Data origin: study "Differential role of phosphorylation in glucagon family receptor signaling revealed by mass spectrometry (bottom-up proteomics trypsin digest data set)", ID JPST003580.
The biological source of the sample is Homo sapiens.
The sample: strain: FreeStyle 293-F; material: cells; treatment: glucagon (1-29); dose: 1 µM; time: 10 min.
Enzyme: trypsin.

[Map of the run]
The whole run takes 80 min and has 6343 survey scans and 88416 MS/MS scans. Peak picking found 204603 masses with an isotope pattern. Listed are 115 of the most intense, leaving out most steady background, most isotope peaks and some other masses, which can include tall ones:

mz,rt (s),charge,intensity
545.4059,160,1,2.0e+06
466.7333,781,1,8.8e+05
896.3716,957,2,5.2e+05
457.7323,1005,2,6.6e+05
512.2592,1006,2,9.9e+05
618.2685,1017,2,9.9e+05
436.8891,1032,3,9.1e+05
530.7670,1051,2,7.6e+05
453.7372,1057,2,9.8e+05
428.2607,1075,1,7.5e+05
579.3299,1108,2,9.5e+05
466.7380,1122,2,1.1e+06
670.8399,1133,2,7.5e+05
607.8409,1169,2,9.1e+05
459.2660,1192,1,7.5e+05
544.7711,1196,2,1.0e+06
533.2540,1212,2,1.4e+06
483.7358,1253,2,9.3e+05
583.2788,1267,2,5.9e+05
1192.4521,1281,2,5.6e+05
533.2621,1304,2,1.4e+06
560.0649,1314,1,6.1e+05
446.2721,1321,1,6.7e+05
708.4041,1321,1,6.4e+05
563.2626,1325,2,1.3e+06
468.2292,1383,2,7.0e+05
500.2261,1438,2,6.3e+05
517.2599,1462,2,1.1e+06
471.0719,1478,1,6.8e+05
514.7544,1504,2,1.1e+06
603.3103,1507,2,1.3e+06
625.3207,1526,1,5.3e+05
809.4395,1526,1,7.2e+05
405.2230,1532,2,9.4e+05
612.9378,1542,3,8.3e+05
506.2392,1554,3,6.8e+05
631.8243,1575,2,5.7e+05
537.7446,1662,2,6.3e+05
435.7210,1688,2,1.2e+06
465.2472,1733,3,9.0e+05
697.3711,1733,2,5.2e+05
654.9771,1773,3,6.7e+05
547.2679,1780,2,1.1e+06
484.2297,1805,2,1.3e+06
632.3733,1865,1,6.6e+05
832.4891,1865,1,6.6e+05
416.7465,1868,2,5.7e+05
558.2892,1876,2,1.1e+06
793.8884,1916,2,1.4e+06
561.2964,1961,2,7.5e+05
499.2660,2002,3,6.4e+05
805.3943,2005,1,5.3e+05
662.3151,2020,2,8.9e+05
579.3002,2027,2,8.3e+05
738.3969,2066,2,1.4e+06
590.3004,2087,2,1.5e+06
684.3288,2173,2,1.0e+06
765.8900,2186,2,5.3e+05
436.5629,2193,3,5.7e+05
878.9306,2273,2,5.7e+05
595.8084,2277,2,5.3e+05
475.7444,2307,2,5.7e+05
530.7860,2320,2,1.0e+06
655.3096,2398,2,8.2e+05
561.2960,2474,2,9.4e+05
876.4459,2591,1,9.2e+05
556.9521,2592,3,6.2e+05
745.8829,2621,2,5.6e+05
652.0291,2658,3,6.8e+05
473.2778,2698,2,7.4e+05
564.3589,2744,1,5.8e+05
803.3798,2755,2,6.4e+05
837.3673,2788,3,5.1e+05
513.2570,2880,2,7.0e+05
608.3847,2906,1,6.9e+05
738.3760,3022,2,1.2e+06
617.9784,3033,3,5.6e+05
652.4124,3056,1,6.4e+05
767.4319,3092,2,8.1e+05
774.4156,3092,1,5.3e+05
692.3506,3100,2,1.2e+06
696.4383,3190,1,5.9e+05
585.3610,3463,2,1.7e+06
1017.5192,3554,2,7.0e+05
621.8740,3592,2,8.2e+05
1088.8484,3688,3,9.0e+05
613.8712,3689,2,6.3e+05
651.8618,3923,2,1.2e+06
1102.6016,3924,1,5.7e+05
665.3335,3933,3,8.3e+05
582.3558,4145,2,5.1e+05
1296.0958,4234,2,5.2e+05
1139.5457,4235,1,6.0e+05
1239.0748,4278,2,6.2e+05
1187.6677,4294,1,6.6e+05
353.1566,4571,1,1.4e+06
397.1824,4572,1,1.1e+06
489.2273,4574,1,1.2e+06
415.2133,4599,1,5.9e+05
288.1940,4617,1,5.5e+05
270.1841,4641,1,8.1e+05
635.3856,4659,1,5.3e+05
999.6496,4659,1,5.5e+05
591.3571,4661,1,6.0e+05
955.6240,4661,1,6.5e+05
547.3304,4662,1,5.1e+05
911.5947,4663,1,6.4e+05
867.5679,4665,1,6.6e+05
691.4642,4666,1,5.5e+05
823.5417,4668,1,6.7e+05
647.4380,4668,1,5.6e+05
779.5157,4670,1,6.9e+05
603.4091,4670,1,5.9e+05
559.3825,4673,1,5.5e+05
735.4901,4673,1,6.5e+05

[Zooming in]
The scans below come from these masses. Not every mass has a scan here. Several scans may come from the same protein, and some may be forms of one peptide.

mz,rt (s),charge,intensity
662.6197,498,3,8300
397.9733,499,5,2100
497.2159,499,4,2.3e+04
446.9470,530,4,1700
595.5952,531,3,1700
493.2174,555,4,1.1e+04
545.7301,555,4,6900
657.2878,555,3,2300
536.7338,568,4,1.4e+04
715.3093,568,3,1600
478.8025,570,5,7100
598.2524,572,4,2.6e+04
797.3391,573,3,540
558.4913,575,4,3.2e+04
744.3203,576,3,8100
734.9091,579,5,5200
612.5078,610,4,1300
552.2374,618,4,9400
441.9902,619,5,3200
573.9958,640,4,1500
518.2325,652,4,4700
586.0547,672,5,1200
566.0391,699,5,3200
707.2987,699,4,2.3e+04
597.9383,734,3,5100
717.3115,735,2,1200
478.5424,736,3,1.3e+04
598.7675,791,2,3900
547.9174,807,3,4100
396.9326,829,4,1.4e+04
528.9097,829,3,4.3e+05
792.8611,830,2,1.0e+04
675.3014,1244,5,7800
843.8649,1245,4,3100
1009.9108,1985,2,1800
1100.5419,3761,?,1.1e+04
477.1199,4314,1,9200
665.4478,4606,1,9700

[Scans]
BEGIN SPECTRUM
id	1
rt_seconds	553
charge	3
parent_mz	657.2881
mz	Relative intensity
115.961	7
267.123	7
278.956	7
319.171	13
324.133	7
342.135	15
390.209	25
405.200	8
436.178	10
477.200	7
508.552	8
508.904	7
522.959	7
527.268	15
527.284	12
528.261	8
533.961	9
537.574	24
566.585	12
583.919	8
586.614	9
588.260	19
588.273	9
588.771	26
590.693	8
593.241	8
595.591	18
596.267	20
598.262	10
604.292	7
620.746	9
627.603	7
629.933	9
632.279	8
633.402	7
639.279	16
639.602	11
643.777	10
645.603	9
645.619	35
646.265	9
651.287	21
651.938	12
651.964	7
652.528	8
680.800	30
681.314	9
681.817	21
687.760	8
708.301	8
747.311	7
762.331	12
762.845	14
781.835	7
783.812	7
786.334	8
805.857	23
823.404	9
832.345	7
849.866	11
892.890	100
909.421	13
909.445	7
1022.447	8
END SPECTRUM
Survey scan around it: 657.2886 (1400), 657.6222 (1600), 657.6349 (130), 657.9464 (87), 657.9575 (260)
Peak annotations: 319.171 (y3+); 342.135 (b4-H2O+); 390.209 (y4+); 527.268 (y5+); 566.585 (y16+++); 588.273 (y11++); 595.591 (y17+++); 643.777 (y12-NH3++); 651.287 (parent-H2O+++); 680.800 (y13++); 762.331 (y14++); 781.835 (b15-H2O++); 805.857 (y15++); 892.890 (y17++); 909.421 (y9+)
Proposed peptides:
#1 GQSSSYGQHESASHHASGR, near certain
From: Hornerin (HRNR, Q86YZ3), a common contaminant

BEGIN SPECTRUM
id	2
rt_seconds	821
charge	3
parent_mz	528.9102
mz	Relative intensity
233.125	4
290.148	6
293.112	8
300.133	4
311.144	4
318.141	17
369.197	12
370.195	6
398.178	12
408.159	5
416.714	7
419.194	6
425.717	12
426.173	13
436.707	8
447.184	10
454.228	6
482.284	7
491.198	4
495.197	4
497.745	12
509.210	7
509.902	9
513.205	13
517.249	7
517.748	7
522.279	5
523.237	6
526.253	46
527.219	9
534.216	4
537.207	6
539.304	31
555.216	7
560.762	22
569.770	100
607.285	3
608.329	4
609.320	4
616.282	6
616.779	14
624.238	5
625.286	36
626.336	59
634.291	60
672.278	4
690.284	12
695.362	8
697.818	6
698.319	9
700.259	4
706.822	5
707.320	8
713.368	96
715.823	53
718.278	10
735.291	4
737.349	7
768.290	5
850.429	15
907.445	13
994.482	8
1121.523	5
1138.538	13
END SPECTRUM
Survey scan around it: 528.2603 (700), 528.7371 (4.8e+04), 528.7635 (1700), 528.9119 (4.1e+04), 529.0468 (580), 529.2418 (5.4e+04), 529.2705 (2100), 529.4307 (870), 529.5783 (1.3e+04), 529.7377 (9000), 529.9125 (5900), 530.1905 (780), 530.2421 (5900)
Peak annotations: 290.148 (a3+); 293.112 (internal YE); 300.133 (b3-H2O+); 318.141 (b3+); 369.197 (y3+); 416.714 (y8-H2O++); 419.194 (a4+); 425.717 (y8++); 447.184 (b4+); 454.228 (y9++); 482.284 (y4+); 497.745 (y10++); 509.902 (y15+++); 517.249 (y11-H2O++); 517.748 (y11-NH3++); 522.279 (y5-NH3+); 523.237 (parent-NH3+++); 526.253 (y11++); 534.216 (b5+); 539.304 (y5+); 560.762 (y12-H2O++); 569.770 (y12++); 608.329 (y6-H2O+); 625.286 (y13-H2O++); 626.336 (y6+); 634.291 (y13++); 695.362 (y7-H2O+); 706.822 (y14-H2O++); 707.320 (y14-NH3++); 713.368 (y7+); 715.823 (y14++); 735.291 (b8+); 850.429 (y8+); 907.445 (y9+); 994.482 (y10+); 1121.523 (y12-NH3+); 1138.538 (y12+)
Proposed peptides:
#1 GPYESGSGHSSGLGHR, near certain
From: Hornerin (HRNR, Q86YZ3), a common contaminant

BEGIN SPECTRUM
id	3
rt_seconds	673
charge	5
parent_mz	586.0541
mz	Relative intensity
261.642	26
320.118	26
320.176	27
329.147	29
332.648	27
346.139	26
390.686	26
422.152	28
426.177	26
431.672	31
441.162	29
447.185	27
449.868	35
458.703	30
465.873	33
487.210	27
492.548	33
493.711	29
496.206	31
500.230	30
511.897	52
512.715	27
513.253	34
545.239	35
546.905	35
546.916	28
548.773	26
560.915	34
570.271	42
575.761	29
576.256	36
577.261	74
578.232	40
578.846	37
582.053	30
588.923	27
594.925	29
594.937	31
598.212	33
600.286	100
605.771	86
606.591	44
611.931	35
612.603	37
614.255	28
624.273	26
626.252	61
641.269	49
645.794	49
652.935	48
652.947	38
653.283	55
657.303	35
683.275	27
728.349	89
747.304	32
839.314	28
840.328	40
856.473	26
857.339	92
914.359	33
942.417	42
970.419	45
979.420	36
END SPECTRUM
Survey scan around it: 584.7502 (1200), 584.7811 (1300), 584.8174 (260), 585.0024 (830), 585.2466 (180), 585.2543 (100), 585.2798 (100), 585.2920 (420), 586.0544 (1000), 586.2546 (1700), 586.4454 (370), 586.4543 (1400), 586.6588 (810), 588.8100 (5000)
Peak annotations: 492.548 (y15+++); 513.253 (y5+); 546.905 (y16+++); 577.261 (y12++); 578.232 (b5-H2O+); 600.286 (y6+); 645.794 (y13++); 683.275 (b6+); 728.349 (y7+); 857.339 (b8+); 914.359 (b9+)
Proposed peptides:
#1 [+57.0215]-SEQHGSSSGLSSSYGQHGSGSHQSSGHGR, long shot
From: Hornerin (HRNR, Q86YZ3), a common contaminant, if the peptide is right

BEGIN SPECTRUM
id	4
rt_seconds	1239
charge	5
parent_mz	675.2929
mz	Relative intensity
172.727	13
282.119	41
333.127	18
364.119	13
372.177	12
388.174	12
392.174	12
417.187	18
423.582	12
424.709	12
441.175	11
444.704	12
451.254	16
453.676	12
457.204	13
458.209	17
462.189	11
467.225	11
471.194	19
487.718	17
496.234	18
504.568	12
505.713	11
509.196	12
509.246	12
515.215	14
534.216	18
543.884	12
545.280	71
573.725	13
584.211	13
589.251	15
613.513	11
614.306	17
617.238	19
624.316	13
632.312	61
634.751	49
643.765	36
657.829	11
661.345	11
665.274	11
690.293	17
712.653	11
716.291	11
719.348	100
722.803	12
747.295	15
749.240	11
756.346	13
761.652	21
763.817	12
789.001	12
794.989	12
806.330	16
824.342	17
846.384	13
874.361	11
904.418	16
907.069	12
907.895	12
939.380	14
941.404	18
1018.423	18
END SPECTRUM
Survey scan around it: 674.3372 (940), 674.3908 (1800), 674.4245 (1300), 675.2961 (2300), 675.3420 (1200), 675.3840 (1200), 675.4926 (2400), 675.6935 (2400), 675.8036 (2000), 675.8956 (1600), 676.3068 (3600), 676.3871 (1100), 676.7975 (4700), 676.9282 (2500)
Peak annotations: 282.119 (b3+); 462.189 (b9-H2O++); 471.194 (b9++); 487.718 (y10-NH3++); 496.234 (y10++); 509.246 (y16+++); 534.216 (b11-H2O++); 545.280 (y5+); 614.306 (y6-H2O+); 632.312 (y6+); 634.751 (b14-H2O++); 643.765 (b14++); 719.348 (y7+); 761.652 (b24+++); 904.418 (y9+); 941.404 (b9+)
Proposed peptides:
#1 GHSSSYGQHGSGSGWSSSNGPHGSVSGQSSGFGHK, very likely
From: Hornerin (HRNR, Q86YZ3), a common contaminant

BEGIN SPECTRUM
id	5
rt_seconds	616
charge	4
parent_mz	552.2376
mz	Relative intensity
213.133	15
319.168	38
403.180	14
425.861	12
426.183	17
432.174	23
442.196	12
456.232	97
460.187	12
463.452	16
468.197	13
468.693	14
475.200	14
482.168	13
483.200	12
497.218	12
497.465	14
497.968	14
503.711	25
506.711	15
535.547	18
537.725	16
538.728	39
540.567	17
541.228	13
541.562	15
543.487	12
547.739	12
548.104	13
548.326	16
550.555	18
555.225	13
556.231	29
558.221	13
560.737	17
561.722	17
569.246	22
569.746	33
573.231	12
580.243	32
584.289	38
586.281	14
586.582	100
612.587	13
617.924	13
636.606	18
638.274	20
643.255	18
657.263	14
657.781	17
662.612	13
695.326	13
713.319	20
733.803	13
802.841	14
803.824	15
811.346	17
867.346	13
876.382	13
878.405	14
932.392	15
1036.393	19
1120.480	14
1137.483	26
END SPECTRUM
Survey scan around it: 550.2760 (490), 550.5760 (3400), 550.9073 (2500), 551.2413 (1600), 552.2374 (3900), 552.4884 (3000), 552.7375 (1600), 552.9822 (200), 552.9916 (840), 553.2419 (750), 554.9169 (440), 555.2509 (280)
Peak annotations: 319.168 (y3+); 456.232 (y4+); 540.567 (y16+++); 541.562 (b16+++); 547.739 (parent-H2O++++); 560.737 (y10-NH3++); 569.246 (y10++); 569.746 (b12-H2O++); 584.289 (y5+); 657.263 (b14-NH3++); 657.781 (y12-NH3++); 662.612 (y19+++); 695.326 (y6-H2O+); 713.319 (y6+); 867.346 (b17-NH3++); 876.382 (y7+); 932.392 (b10+); 1120.480 (y10-NH3+); 1137.483 (y10+)
Proposed peptides:
#1 GYTQHGSGSGHSSSYEQHGSR, very likely
From: Hornerin (HRNR, Q86YZ3), a common contaminant

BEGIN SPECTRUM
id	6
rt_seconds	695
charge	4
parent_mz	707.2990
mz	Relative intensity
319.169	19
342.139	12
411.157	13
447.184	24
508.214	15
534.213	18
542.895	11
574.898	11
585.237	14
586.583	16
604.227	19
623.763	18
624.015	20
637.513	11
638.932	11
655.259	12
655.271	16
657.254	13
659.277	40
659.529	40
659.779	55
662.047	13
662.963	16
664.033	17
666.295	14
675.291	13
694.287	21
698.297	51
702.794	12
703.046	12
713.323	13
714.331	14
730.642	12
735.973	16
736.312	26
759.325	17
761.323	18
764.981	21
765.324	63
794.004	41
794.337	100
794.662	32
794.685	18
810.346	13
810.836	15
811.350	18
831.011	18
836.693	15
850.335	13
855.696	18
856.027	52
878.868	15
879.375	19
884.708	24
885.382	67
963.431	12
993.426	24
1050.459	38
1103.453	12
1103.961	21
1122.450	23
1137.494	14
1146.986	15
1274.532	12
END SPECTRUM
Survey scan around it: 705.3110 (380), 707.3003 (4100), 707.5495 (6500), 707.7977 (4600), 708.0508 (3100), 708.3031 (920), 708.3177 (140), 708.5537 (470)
Against scan 5, the neutral mass is about 620.25 Da heavier. The peaks in common include scan 5's y3+, y6+ and y10+.
Peak annotations: 319.169 (y3+); 447.184 (b5+); 534.213 (b6+); 604.227 (b7-NH3+); 623.763 (b13-H2O++); 666.295 (y12++); 702.794 (parent-H2O++++); 703.046 (parent-NH3++++); 713.323 (y6+); 735.973 (y21+++); 736.312 (y21+++ isotope); 764.981 (y22+++); 794.004 (y23+++); 794.337 (y23+++ isotope); 810.346 (y16++); 836.693 (y24+++); 855.696 (b26+++); 856.027 (b26+++ isotope); 878.868 (y17++); 879.375 (y17++ isotope); 884.708 (b27+++); 963.431 (y8+); 993.426 (y19++); 1050.459 (y9+); 1103.453 (y21++); 1103.961 (y21++ isotope); 1137.494 (y10+); 1146.986 (y22++); 1274.532 (y11+)
Proposed peptides:
#1 SSSGQSSGYTQHGSGSGHSSSYEQHGSR, near certain
From: Hornerin (HRNR, Q86YZ3), a common contaminant

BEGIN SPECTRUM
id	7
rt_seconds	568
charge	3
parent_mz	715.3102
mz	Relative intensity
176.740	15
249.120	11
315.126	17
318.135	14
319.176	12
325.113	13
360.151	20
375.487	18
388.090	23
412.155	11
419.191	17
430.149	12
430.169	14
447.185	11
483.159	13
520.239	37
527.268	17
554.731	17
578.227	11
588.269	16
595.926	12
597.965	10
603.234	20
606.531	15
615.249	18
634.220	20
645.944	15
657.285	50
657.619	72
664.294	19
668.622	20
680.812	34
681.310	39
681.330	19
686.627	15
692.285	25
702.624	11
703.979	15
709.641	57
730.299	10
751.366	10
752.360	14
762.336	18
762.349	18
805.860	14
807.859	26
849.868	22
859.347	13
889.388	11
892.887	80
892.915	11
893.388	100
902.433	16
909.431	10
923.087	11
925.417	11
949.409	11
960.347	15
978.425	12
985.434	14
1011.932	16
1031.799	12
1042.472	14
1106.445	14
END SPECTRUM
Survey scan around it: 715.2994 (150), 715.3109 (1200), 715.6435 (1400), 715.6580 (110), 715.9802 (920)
Against scan 1, the neutral mass is about 174.07 Da heavier. Shared peaks include that scan's y3+, y5+, y9+, y11++, y13++, y14++, y15++ and y17++.
Peak annotations: 319.176 (y3+); 360.151 (b4+); 419.191 (a5+); 447.185 (b5+); 527.268 (y5+); 588.269 (y11++); 603.234 (b7-H2O+); 680.812 (y13++); 681.310 (y13++ isotope); 709.641 (parent-NH3+++); 751.366 (y7+); 762.336 (y14++); 805.860 (y15++); 892.887 (y17++); 893.388 (y17++ isotope); 909.431 (y9+); 985.434 (y19++); 1106.445 (b11+)
Proposed peptides:
#1 SSGQSSSYGQHESASHHASGR, near certain
From: Hornerin (HRNR, Q86YZ3), a common contaminant

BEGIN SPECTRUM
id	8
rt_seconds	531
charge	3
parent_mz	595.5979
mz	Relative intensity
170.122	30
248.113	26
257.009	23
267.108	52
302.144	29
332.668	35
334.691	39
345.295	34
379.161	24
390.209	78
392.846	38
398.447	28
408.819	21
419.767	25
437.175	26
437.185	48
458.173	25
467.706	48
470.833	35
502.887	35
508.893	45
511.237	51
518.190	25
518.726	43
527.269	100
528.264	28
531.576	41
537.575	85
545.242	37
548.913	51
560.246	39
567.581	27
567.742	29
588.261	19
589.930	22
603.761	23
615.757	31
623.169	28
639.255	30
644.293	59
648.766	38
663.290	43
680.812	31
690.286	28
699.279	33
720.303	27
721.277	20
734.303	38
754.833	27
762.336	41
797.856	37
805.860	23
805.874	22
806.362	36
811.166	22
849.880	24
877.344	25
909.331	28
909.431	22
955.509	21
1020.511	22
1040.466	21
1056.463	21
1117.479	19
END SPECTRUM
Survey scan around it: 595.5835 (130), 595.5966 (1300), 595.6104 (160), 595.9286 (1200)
Against scan 1, this peptide measures about 185.07 Da lighter. The peaks in common include scan 1's y4+, y5+, y9+, y11++, y13++, y14++ and y15++.
Peak annotations: 302.144 (y3-NH3+); 332.668 (y6++); 390.209 (y4+); 527.269 (y5+); 537.575 (y15+++); 588.261 (y11++); 589.930 (parent-NH3+++); 680.812 (y13++); 762.336 (y14++); 805.860 (y15++); 806.362 (y15++ isotope); 909.431 (y9+)
Proposed peptides:
#1 SSSYGQHESASHHASGR, near certain
From: Hornerin (HRNR, Q86YZ3), a common contaminant

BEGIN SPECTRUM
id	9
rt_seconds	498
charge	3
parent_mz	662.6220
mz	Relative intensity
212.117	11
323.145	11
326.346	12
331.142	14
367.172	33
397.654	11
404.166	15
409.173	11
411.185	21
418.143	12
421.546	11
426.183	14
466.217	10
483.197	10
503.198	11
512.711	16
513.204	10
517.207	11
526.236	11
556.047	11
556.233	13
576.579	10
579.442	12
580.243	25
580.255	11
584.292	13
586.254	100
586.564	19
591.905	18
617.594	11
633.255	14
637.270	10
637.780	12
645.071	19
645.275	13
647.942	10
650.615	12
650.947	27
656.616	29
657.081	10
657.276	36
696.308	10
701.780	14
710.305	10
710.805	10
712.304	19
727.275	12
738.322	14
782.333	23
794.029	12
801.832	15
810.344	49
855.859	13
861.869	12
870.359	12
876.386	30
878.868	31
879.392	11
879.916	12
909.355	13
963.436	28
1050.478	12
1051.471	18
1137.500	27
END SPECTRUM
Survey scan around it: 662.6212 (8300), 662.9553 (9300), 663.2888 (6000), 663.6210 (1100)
Against scan 5, the neutral mass is about 220.08 Da lighter. Recurring here: that scan's y5+, y7+ and y10+. Moved by the same mass: that scan's b10+ to 712.304 (b8+ here).
Peak annotations: 323.145 (internal QHG); 367.172 (b3+); 584.292 (y5+); 586.254 (y17+++); 637.270 (b13++); 637.780 (y11++); 656.616 (parent-H2O+++); 657.276 (y12-H2O++); 696.308 (y6-NH3+); 701.780 (b14++); 712.304 (b8+); 738.322 (y14++); 801.832 (y16-NH3++); 810.344 (y16++); 870.359 (y17-NH3++); 876.386 (y7+); 878.868 (y17++); 963.436 (y8+); 1050.478 (y9+); 1137.500 (y10+)
Proposed peptides:
#1 TQHGSGSGHSSSYEQHGSR, near certain
From: Hornerin (HRNR, Q86YZ3), a common contaminant

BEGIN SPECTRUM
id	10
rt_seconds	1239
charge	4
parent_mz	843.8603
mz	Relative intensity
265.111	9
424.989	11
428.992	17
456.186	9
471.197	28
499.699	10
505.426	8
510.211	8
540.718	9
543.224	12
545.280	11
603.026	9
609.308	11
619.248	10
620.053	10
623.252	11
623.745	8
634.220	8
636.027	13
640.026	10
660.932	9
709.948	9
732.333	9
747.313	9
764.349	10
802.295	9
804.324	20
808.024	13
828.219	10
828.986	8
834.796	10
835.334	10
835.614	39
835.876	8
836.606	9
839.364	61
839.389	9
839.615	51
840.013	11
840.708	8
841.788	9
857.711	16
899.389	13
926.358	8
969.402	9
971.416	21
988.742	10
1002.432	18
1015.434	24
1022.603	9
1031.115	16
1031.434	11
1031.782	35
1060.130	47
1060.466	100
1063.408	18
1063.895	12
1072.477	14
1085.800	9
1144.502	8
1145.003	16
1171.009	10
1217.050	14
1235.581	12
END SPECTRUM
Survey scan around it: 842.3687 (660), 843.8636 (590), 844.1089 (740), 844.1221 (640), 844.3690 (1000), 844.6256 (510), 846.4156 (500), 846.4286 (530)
Peak annotations: 456.186 (b5+); 471.197 (b9++); 499.699 (b10++); 543.224 (b11++); 545.280 (y5+); 619.248 (b6+); 804.324 (b8+); 839.364 (parent-H2O++++); 839.615 (parent-NH3++++); 1031.115 (y32+++); 1060.130 (y33+++); 1060.466 (y33+++ isotope); 1072.477 (y22++); 1144.502 (y24++); 1145.003 (y24++ isotope)
Proposed peptides:
#1 GHSSSYGQHGSGSGWSSSNGPHGSVSGQSSGFGHK, very likely
From: Hornerin (HRNR, Q86YZ3), a common contaminant

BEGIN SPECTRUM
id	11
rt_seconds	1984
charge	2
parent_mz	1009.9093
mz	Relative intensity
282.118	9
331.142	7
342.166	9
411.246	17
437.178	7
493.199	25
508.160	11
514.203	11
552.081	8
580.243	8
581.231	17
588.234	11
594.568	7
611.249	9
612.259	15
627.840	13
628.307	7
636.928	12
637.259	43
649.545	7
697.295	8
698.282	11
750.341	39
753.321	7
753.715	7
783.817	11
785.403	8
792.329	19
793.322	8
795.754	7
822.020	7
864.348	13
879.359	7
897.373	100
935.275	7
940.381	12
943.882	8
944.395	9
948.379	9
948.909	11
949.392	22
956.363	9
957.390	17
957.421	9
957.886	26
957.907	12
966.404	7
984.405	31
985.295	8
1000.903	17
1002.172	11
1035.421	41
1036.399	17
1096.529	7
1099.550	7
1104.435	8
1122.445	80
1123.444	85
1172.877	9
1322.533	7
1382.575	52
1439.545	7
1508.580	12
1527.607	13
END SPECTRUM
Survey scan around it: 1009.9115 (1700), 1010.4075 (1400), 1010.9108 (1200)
Peak annotations: 282.118 (b3+); 331.142 (y3-H2O+); 493.199 (y5+); 580.243 (y6+); 611.249 (b7+); 637.259 (y7+); 698.282 (b8+); 783.817 (b17-NH3++); 792.329 (b17++); 864.348 (b19++); 879.359 (y9-H2O+); 897.373 (y9+); 948.379 (b20-H2O++); 957.390 (b20++); 957.886 (b20++ isotope); 966.404 (y10-H2O+); 984.405 (y10+); 1000.903 (parent-H2O++); 1035.421 (b11+); 1104.435 (b12-H2O+); 1122.445 (b12+); 1123.444 (b12+ isotope); 1382.575 (b14+); 1508.580 (b16-H2O+)
Proposed peptides:
#1 HGSGSGQSSSYSPYGSGSGWS, near certain
From: Hornerin (HRNR, Q86YZ3), a common contaminant

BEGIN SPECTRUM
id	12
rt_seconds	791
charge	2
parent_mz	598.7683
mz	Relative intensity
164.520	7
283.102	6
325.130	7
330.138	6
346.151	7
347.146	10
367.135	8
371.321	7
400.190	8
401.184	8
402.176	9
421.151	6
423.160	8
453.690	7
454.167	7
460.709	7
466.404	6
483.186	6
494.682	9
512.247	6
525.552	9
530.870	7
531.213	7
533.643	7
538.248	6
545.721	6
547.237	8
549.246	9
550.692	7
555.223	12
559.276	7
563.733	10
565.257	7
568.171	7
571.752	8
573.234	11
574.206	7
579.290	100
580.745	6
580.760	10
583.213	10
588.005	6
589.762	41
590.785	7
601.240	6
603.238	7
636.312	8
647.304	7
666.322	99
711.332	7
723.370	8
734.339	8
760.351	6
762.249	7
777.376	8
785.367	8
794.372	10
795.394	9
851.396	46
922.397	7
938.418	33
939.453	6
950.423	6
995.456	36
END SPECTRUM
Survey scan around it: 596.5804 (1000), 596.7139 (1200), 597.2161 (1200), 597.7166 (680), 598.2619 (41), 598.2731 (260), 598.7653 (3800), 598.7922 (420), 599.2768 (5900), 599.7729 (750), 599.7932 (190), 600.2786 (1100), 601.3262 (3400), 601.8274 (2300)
Peak annotations: 330.138 (internal GSGQ); 460.709 (y9-H2O++); 531.213 (b6+); 579.290 (y5+); 589.762 (parent-H2O++); 666.322 (y6+); 794.372 (y7+); 851.396 (y8+); 938.418 (y9+); 995.456 (y10+)
Proposed peptides:
#1 [+57.0215]-GSGSGQSPSYGR, likely
From: Hornerin (HRNR, Q86YZ3), a common contaminant, if the peptide is right

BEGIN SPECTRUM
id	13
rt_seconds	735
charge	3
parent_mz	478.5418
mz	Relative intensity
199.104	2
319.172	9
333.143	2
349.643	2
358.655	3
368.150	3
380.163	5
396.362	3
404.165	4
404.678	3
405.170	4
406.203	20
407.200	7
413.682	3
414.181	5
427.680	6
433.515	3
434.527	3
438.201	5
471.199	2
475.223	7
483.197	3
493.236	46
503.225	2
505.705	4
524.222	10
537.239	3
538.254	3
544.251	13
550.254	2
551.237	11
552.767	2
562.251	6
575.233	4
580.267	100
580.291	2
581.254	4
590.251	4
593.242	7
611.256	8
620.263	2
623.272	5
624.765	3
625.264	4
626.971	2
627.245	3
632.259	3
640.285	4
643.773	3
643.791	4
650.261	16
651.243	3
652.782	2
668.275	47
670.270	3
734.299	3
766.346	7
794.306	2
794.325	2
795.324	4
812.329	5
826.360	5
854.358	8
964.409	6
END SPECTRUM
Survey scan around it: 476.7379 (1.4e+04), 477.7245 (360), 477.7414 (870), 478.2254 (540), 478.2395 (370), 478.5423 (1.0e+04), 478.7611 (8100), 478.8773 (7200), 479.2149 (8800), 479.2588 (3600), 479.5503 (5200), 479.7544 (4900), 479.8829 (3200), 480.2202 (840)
Peak annotations: 319.172 (y3+); 380.163 (b4+); 406.203 (y4+); 427.680 (b9++); 471.199 (b10++); 475.223 (y5-H2O+); 493.236 (y5+); 505.705 (b11-H2O++); 524.222 (b6+); 562.251 (y6-H2O+); 580.267 (y6+); 593.242 (b7-H2O+); 611.256 (b7+); 624.765 (y13++); 625.264 (y13++ isotope); 650.261 (b8-H2O+); 651.243 (b8-NH3+); 668.275 (b8+); 766.346 (y7+); 826.360 (a9+); 854.358 (b9+)
Proposed peptides:
#1 GQHGSGSGWSSSSGR, near certain
From: Hornerin (HRNR, Q86YZ3), a common contaminant

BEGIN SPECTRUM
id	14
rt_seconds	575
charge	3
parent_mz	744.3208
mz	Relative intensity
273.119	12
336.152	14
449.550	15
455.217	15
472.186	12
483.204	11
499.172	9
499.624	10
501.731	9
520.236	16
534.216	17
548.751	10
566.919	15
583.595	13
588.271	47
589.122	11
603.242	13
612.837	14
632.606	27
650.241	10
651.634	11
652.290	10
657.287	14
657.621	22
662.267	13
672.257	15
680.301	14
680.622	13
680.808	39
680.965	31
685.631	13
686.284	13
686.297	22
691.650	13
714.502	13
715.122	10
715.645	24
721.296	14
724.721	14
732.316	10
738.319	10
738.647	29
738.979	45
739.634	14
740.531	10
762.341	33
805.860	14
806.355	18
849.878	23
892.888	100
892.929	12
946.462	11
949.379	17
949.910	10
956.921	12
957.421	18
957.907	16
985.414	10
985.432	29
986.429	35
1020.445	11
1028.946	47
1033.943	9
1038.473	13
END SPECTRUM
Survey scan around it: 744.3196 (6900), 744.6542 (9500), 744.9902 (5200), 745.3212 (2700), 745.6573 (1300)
Against scan 7, this peptide measures about 87.03 Da heavier. The peaks in common include that scan's y11++, y13++, y14++, y15++, y17++ and y19++. Moved by the same mass: that scan's b5+ to 534.216 (b6+ here).
Peak annotations: 273.119 (internal SGQ); 455.217 (y9++); 534.216 (b6+); 588.271 (y11++); 603.242 (b7-H2O+); 652.290 (y12++); 657.287 (y19+++); 657.621 (y19+++ isotope); 680.808 (y13++); 686.297 (y20+++); 738.319 (parent-H2O+++); 738.647 (parent-NH3+++); 738.979 (parent-NH3+++ isotope); 762.341 (y14++); 805.860 (y15++); 806.355 (y15++ isotope); 892.888 (y17++); 956.921 (y18++); 957.421 (y18++ isotope); 985.432 (y19++); 1028.946 (y20++); 1038.473 (y10+)
Proposed peptides:
#1 SSSGQSSSYGQHESASHHASGR, near certain
From: Hornerin (HRNR, Q86YZ3), a common contaminant

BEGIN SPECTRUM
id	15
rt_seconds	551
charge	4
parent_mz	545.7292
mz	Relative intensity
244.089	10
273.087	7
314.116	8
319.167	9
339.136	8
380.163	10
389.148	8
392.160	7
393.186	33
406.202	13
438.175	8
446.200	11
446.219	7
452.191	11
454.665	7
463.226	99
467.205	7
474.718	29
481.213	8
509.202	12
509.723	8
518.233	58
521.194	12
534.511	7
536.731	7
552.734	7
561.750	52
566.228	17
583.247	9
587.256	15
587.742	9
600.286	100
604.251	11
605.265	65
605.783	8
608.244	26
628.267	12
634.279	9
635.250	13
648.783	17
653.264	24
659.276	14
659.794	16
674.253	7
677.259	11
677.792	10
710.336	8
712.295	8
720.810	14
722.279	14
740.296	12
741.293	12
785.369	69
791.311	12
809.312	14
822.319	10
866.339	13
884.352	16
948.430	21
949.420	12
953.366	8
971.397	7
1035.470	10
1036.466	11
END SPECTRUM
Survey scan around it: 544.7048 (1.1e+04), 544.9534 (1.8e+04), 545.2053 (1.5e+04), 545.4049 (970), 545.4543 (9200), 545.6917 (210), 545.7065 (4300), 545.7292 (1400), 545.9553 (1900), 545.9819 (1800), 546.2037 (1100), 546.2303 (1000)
Peak annotations: 244.089 (b2+); 393.186 (y8++); 406.202 (y4+); 446.200 (y5-NH3+); 452.191 (internal EQHG); 463.226 (y5+); 474.718 (y9++); 509.723 (y10-NH3++); 518.233 (y10++); 521.194 (b11-NH3++); 561.750 (y11++); 566.228 (b5+); 600.286 (y6+); 605.265 (y12++); 635.250 (b6-H2O+); 648.783 (y13++); 653.264 (b6+); 710.336 (y7-H2O+); 712.295 (y15-NH3++); 720.810 (y15++); 722.279 (b7-H2O+); 740.296 (b7+); 785.369 (y8+); 809.312 (b8-H2O+); 866.339 (b9-H2O+); 884.352 (b9+); 948.430 (y9+); 953.366 (b10-H2O+); 1035.470 (y10+); 1036.466 (y10+ isotope)
Proposed peptides:
#1 [+57.0215]-GEQHGSSSGSSSSYGQHGSGSR, likely
From: Hornerin (HRNR, Q86YZ3), a common contaminant, if the peptide is right

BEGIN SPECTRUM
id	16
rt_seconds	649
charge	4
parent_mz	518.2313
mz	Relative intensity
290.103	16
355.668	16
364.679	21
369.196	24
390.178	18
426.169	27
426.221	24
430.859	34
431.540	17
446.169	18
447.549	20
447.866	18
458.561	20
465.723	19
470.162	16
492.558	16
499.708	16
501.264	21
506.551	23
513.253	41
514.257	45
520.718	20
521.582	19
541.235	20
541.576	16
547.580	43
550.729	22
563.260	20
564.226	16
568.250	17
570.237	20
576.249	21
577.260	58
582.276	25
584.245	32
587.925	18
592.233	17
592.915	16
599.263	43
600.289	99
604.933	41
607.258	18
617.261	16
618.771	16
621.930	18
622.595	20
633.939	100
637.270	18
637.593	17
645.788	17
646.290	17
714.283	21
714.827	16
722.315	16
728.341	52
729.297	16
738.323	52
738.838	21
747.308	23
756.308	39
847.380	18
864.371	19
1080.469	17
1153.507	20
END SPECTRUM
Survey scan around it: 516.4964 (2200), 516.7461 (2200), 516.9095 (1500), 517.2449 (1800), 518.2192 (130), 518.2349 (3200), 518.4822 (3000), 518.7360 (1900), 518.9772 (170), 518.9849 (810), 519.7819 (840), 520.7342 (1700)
Peak annotations: 355.668 (y7-H2O++); 364.679 (y7++); 369.196 (y3+); 426.221 (y4+); 430.859 (y13+++); 492.558 (y15+++); 513.253 (y5+); 568.250 (y12-H2O++); 577.260 (y12++); 582.276 (y6-H2O+); 600.289 (y6+); 604.933 (y18+++); 633.939 (y19+++); 637.270 (y13-NH3++); 645.788 (y13++); 646.290 (y13++ isotope); 728.341 (y7+); 738.323 (y15++); 847.380 (y8-H2O+); 1153.507 (y12+)
Proposed peptides:
#1 GLSSSYGQHGSGSHQSSGHGR, near certain
From: Hornerin (HRNR, Q86YZ3), a common contaminant

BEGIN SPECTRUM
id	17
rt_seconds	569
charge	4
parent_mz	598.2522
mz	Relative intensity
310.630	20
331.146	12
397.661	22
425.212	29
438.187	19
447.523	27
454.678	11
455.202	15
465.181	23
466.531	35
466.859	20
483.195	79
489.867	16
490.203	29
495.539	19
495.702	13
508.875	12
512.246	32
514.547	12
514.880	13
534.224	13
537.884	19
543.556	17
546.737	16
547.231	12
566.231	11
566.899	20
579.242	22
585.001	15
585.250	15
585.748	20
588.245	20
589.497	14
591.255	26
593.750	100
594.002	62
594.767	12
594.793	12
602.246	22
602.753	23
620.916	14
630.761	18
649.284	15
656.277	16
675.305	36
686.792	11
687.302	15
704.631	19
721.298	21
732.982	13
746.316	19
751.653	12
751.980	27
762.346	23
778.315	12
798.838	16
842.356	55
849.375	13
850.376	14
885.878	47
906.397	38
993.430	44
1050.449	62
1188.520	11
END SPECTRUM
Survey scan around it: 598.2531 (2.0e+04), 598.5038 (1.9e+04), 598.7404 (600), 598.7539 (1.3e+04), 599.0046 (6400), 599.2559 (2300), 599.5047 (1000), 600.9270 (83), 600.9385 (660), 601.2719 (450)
Peak annotations: 310.630 (b7++); 397.661 (b9++); 425.212 (y3+); 447.523 (b14+++); 455.202 (a6+); 465.181 (b6-H2O+); 466.531 (b15+++); 483.195 (b6+); 495.539 (b16+++); 512.246 (y4+); 514.547 (b17+++); 514.880 (b17+++ isotope); 543.556 (b18+++); 585.250 (y11-H2O++); 585.748 (y11-NH3++); 593.750 (parent-H2O++++); 594.002 (parent-NH3++++); 602.246 (b13++); 602.753 (b13++ isotope); 649.284 (y12-H2O++); 675.305 (y5+); 686.792 (y13++); 746.316 (y14-H2O++); 751.653 (y23+++); 751.980 (y23+++ isotope); 762.346 (y6+); 798.838 (y15++); 842.356 (y16++); 849.375 (y7+); 850.376 (y7+ isotope); 885.878 (y17++); 906.397 (y8+); 993.430 (y9+); 1050.449 (y10+)
Proposed peptides:
#1 HGSGSGHSSSHGQHGSGSSYSYSR, near certain
From: Hornerin (HRNR, Q86YZ3), a common contaminant

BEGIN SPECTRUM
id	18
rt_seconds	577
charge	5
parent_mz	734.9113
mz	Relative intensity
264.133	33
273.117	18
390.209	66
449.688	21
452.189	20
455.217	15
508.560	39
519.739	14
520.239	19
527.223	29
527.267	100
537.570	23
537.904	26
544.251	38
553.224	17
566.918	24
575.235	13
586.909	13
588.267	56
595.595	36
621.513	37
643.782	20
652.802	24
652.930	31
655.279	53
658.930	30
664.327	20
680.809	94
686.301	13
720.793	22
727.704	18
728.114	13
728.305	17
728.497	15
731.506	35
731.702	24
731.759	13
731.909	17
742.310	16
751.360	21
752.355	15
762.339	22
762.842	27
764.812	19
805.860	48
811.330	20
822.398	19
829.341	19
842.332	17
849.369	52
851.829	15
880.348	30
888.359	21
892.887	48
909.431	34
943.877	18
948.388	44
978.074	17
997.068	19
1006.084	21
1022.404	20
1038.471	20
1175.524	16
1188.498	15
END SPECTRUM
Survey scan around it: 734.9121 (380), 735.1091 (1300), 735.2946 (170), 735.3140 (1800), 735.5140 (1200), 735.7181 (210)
Relative to scan 14, this peptide measures about 1439.58 Da heavier. The peaks in common include scan 14's y9++, y10+, y11++, y13++, y14++, y15++, y17++ and y20+++.
Peak annotations: 264.133 (y5++); 273.117 (internal SGQ); 390.209 (y4+); 449.688 (b10-H2O++); 452.189 (b5-H2O+); 455.217 (y9++); 508.560 (y14+++); 519.739 (y10++); 527.223 (b6+); 527.267 (y5+); 537.570 (y15+++); 537.904 (y15+++ isotope); 586.909 (b19+++); 588.267 (y11++); 595.595 (y17+++); 643.782 (y12-NH3++); 655.279 (b7+); 664.327 (y6+); 680.809 (y13++); 686.301 (y20+++); 720.793 (b15++); 731.506 (parent-NH3^5); 731.702 (parent-NH3^5 isotope); 731.909 (parent-NH3^5 2nd isotope); 742.310 (b8+); 751.360 (y7+); 762.339 (y14++); 762.842 (y14++ isotope); 805.860 (y15++); 811.330 (b9-H2O+); 822.398 (y8+); 829.341 (b9+); 842.332 (b18-H2O++); 849.369 (y16++); 892.887 (y17++); 909.431 (y9+); 943.877 (b20++); 1006.084 (y30+++); 1022.404 (b22-NH3++); 1038.471 (y10+); 1175.524 (y11+); 1188.498 (b13+)
Proposed peptides:
#1 HGSTSGQSSSSGQHDSSSGQSSSYGQHESASHHASGR, near certain
From: Hornerin (HRNR, Q86YZ3), a common contaminant

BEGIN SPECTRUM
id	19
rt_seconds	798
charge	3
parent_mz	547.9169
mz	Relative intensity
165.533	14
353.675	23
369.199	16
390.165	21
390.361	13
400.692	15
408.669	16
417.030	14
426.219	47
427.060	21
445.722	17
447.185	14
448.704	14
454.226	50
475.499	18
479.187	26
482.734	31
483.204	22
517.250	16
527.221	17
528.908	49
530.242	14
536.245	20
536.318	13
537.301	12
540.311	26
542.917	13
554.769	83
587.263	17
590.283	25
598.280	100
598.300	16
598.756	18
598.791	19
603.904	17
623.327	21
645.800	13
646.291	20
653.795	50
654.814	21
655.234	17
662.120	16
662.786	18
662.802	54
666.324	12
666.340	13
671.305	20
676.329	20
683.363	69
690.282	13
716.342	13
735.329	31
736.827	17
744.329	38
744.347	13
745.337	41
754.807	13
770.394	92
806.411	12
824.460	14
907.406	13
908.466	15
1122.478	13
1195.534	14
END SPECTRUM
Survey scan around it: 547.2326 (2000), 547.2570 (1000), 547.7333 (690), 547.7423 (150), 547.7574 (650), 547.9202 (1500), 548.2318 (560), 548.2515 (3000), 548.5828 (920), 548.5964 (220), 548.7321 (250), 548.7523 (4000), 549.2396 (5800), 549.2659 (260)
Relative to scan 2, the neutral mass is about 57.02 Da heavier. The peaks in common include that scan's b4+. Shifted by that mass, divided by the ion's charge: that scan's y3+ to 426.219, y6+ to 683.363, y7+ to 770.394, y8++ to 454.226, y9++ to 482.734.
Peak annotations: 369.199 (y2+); 390.165 (internal PYE); 426.219 (y3+); 445.722 (y8-NH3++); 447.185 (b4+); 454.226 (y8++); 482.734 (y9++); 517.250 (y10-H2O++); 528.908 (y15+++); 554.769 (y11++); 598.280 (y12++); 653.795 (y13-H2O++); 662.802 (y13++); 666.324 (y6-NH3+); 683.363 (y6+); 735.329 (y14-H2O++); 744.329 (y14++); 770.394 (y7+); 1195.534 (y12+)
Proposed peptides:
#1 GPYESGSGHSSGLGH[+57.0215]R, likely
From: Hornerin (HRNR, Q86YZ3), a common contaminant, if the peptide is right

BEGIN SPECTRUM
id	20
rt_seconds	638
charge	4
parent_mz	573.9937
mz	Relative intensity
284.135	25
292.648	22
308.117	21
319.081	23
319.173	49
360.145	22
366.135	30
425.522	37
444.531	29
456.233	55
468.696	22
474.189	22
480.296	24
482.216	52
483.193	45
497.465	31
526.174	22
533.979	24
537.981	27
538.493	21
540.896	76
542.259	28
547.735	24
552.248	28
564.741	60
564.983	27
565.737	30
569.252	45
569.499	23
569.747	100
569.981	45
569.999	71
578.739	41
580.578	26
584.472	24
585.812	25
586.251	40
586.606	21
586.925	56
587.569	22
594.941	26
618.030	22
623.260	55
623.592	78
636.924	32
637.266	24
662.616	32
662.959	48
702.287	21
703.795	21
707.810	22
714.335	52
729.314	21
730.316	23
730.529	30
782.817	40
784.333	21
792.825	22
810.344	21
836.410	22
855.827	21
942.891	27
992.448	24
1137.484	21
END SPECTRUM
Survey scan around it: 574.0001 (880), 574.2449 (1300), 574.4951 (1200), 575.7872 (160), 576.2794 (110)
Against scan 5, the neutral mass is about 87.02 Da heavier. The peaks in common include scan 5's y3+, y4+, y10+, y10++ and y19+++.
Peak annotations: 284.135 (y5-NH3++); 292.648 (y5++); 319.173 (y3+); 425.522 (y11+++); 444.531 (y12+++); 456.233 (y4+); 482.216 (y8++); 537.981 (y20++++); 569.252 (y10++); 569.499 (parent-H2O++++); 569.747 (parent-NH3++++); 569.999 (parent-NH3++++ isotope); 578.739 (b12++); 586.251 (y17+++); 662.616 (y19+++); 729.314 (y14-H2O++); 810.344 (y16++); 942.891 (y18++); 1137.484 (y10+)
Proposed peptides:
#1 SGYTQHGSGSGHSSSYEQHGSR, near certain
From: Hornerin (HRNR, Q86YZ3), a common contaminant

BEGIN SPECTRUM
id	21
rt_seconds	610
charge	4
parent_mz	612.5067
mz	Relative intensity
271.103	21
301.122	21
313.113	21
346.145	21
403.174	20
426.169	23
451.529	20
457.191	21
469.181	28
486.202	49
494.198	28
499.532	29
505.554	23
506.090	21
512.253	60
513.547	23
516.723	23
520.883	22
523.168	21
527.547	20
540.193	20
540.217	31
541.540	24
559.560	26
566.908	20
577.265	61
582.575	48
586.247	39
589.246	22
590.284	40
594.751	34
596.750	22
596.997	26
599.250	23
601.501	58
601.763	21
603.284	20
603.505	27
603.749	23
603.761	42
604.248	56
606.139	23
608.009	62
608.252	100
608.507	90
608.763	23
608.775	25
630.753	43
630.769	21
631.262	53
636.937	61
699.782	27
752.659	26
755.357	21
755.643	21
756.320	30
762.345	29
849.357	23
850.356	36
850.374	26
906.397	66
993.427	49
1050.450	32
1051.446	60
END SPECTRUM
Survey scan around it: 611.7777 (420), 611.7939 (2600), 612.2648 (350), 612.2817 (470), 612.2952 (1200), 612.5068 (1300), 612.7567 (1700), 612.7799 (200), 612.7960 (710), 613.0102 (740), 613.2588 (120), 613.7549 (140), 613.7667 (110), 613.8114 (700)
Peak annotations: 426.169 (b9++); 512.253 (y4+); 516.723 (y10-H2O++); 540.217 (b6+); 608.009 (parent-H2O++++); 608.252 (parent-NH3++++); 608.507 (parent-NH3++++ isotope); 608.763 (parent-NH3++++ 2nd isotope); 630.753 (b13++); 762.345 (y6+); 906.397 (y8+); 993.427 (y9+); 1050.450 (y10+)
Proposed peptides:
#1 [+57.0215]-HGSGSGHSSSHGQHGSGSSYSYSR, long shot
#2 H[+57.0215]GSGSGHSSSHGQHGSGSSYSYSR, long shot
The site of the modification is ambiguous.
From: Hornerin (HRNR, Q86YZ3), a common contaminant, if the peptide is right

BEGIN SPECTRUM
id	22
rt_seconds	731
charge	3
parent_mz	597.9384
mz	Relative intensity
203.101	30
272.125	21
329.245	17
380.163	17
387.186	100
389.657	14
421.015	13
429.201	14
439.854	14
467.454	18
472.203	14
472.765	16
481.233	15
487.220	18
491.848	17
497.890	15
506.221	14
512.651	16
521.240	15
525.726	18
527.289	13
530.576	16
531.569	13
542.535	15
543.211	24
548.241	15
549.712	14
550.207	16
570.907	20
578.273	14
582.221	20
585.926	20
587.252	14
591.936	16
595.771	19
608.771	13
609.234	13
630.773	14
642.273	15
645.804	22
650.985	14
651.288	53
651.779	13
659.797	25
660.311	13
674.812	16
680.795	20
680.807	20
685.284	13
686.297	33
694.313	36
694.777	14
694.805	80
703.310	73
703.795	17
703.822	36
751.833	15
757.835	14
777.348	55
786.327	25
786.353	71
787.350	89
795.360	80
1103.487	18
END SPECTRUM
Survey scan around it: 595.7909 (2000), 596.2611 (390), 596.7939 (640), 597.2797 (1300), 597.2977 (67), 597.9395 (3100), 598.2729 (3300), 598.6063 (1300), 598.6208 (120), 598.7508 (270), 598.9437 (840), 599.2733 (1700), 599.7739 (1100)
Peak annotations: 203.101 (y2+); 272.125 (y3-H2O+); 380.163 (internal GHGQ); 387.186 (y4+); 587.252 (b13-NH3++); 591.936 (parent-H2O+++); 595.771 (b13++); 642.273 (y7-NH3+); 651.288 (b14-NH3++); 659.797 (b14++); 694.313 (b15-H2O++); 694.805 (b15-NH3++); 703.310 (b15++); 703.795 (y15++); 751.833 (b16++); 786.327 (y9-NH3+); 786.353 (b17-H2O++); 795.360 (b17++)
Proposed peptides:
#1 QSLGHGQHGSGSGQSPSPS, likely
From: Hornerin (HRNR, Q86YZ3), a common contaminant, if the peptide is right

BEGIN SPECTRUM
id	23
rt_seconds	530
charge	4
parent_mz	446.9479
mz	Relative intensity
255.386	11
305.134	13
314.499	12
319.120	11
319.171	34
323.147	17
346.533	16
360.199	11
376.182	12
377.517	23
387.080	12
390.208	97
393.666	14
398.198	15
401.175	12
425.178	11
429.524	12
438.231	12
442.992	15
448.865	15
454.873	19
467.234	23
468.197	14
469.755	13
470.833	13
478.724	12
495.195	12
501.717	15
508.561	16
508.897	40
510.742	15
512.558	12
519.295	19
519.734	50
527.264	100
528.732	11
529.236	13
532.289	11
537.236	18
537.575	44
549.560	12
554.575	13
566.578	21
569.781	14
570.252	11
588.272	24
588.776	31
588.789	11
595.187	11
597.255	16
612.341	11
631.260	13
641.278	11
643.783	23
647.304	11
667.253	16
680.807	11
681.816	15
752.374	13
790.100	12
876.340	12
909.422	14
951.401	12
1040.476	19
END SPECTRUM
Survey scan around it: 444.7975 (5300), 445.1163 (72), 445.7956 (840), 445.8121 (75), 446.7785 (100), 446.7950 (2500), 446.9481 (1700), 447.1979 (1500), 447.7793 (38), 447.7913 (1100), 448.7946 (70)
Same neutral mass as scan 8, in a different charge state and at about the same time. Shared peaks include scan 8's y4+, y5+, y9+, y11++, y13++ and y15+++.
Peak annotations: 319.171 (y3+); 323.147 (internal GQH); 376.182 (y7++); 390.208 (y4+); 425.178 (internal HESA); 508.561 (y14+++); 510.742 (y10-H2O++); 519.734 (y10++); 527.264 (y5+); 537.575 (y15+++); 566.578 (y16+++); 588.272 (y11++); 588.776 (y11++ isotope); 643.783 (y12-NH3++); 647.304 (y6-NH3+); 680.807 (y13++); 876.340 (b8+); 909.422 (y9+)
Proposed peptides:
#1 SSSYGQHESASHHASGR, near certain
From: Hornerin (HRNR, Q86YZ3), a common contaminant

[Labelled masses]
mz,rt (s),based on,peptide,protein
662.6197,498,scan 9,TQHGSGSGHSSSYEQHGSR,"HRNR, a contaminant"
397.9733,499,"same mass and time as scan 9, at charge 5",TQHGSGSGHSSSYEQHGSR,"HRNR, a contaminant"
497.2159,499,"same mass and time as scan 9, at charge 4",TQHGSGSGHSSSYEQHGSR,"HRNR, a contaminant"
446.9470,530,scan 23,SSSYGQHESASHHASGR,"HRNR, a contaminant"
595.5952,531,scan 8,SSSYGQHESASHHASGR,"HRNR, a contaminant"
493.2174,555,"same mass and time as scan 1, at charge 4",GQSSSYGQHESASHHASGR,"HRNR, a contaminant"
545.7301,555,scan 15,[+57.0215]-GEQHGSSSGSSSSYGQHGSGSR (uncertain),"HRNR, a contaminant, if the peptide is right"
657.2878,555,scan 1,GQSSSYGQHESASHHASGR,"HRNR, a contaminant"
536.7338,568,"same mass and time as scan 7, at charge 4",SSGQSSSYGQHESASHHASGR,"HRNR, a contaminant"
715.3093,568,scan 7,SSGQSSSYGQHESASHHASGR,"HRNR, a contaminant"
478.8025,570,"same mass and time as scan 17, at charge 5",HGSGSGHSSSHGQHGSGSSYSYSR,"HRNR, a contaminant"
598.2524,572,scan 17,HGSGSGHSSSHGQHGSGSSYSYSR,"HRNR, a contaminant"
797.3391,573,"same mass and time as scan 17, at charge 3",HGSGSGHSSSHGQHGSGSSYSYSR,"HRNR, a contaminant"
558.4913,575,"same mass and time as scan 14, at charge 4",SSSGQSSSYGQHESASHHASGR,"HRNR, a contaminant"
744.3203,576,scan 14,SSSGQSSSYGQHESASHHASGR,"HRNR, a contaminant"
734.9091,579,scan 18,HGSTSGQSSSSGQHDSSSGQSSSYGQHESASHHASGR,"HRNR, a contaminant"
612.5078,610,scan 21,[+57.0215]-HGSGSGHSSSHGQHGSGSSYSYSR (only a guess),"HRNR, a contaminant, if the peptide is right"
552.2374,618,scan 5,GYTQHGSGSGHSSSYEQHGSR,"HRNR, a contaminant"
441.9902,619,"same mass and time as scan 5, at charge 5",GYTQHGSGSGHSSSYEQHGSR,"HRNR, a contaminant"
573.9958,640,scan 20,SGYTQHGSGSGHSSSYEQHGSR,"HRNR, a contaminant"
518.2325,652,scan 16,GLSSSYGQHGSGSHQSSGHGR,"HRNR, a contaminant"
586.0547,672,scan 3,[+57.0215]-SEQHGSSSGLSSSYGQHGSGSHQSSGHGR (only a guess),"HRNR, a contaminant, if the peptide is right"
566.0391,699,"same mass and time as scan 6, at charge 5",SSSGQSSGYTQHGSGSGHSSSYEQHGSR,"HRNR, a contaminant"
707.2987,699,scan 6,SSSGQSSGYTQHGSGSGHSSSYEQHGSR,"HRNR, a contaminant"
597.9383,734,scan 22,QSLGHGQHGSGSGQSPSPS (uncertain),"HRNR, a contaminant, if the peptide is right"
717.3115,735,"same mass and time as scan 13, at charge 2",GQHGSGSGWSSSSGR,"HRNR, a contaminant"
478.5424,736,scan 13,GQHGSGSGWSSSSGR,"HRNR, a contaminant"
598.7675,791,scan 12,[+57.0215]-GSGSGQSPSYGR (uncertain),"HRNR, a contaminant, if the peptide is right"
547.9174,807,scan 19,GPYESGSGHSSGLGH[+57.0215]R (uncertain),"HRNR, a contaminant, if the peptide is right"
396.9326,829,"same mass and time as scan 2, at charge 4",GPYESGSGHSSGLGHR,"HRNR, a contaminant"
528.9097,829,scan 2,GPYESGSGHSSGLGHR,"HRNR, a contaminant"
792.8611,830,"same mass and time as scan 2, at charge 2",GPYESGSGHSSGLGHR,"HRNR, a contaminant"
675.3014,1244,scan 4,GHSSSYGQHGSGSGWSSSNGPHGSVSGQSSGFGHK,"HRNR, a contaminant"
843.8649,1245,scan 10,GHSSSYGQHGSGSGWSSSNGPHGSVSGQSSGFGHK,"HRNR, a contaminant"
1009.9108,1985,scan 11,HGSGSGQSSSYSPYGSGSGWS,"HRNR, a contaminant"
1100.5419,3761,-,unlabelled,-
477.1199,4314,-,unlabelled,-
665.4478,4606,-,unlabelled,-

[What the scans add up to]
- Scans 1, 2, 4, 5, 6, 7, 8, 9, 10, 11, 13, 14, 16, 17, 18, 20 and 23: 15 peptides of Hornerin (HRNR, Q86YZ3), a common contaminant. These scans cover residues 312-335, 670-704, 747-767, 844-880, 936-963, 1038-1053, 1376-1390 and 1484-1504 of its 2850 residues. Scans 3, 12, 15, 19, 21 and 22 may belong here too.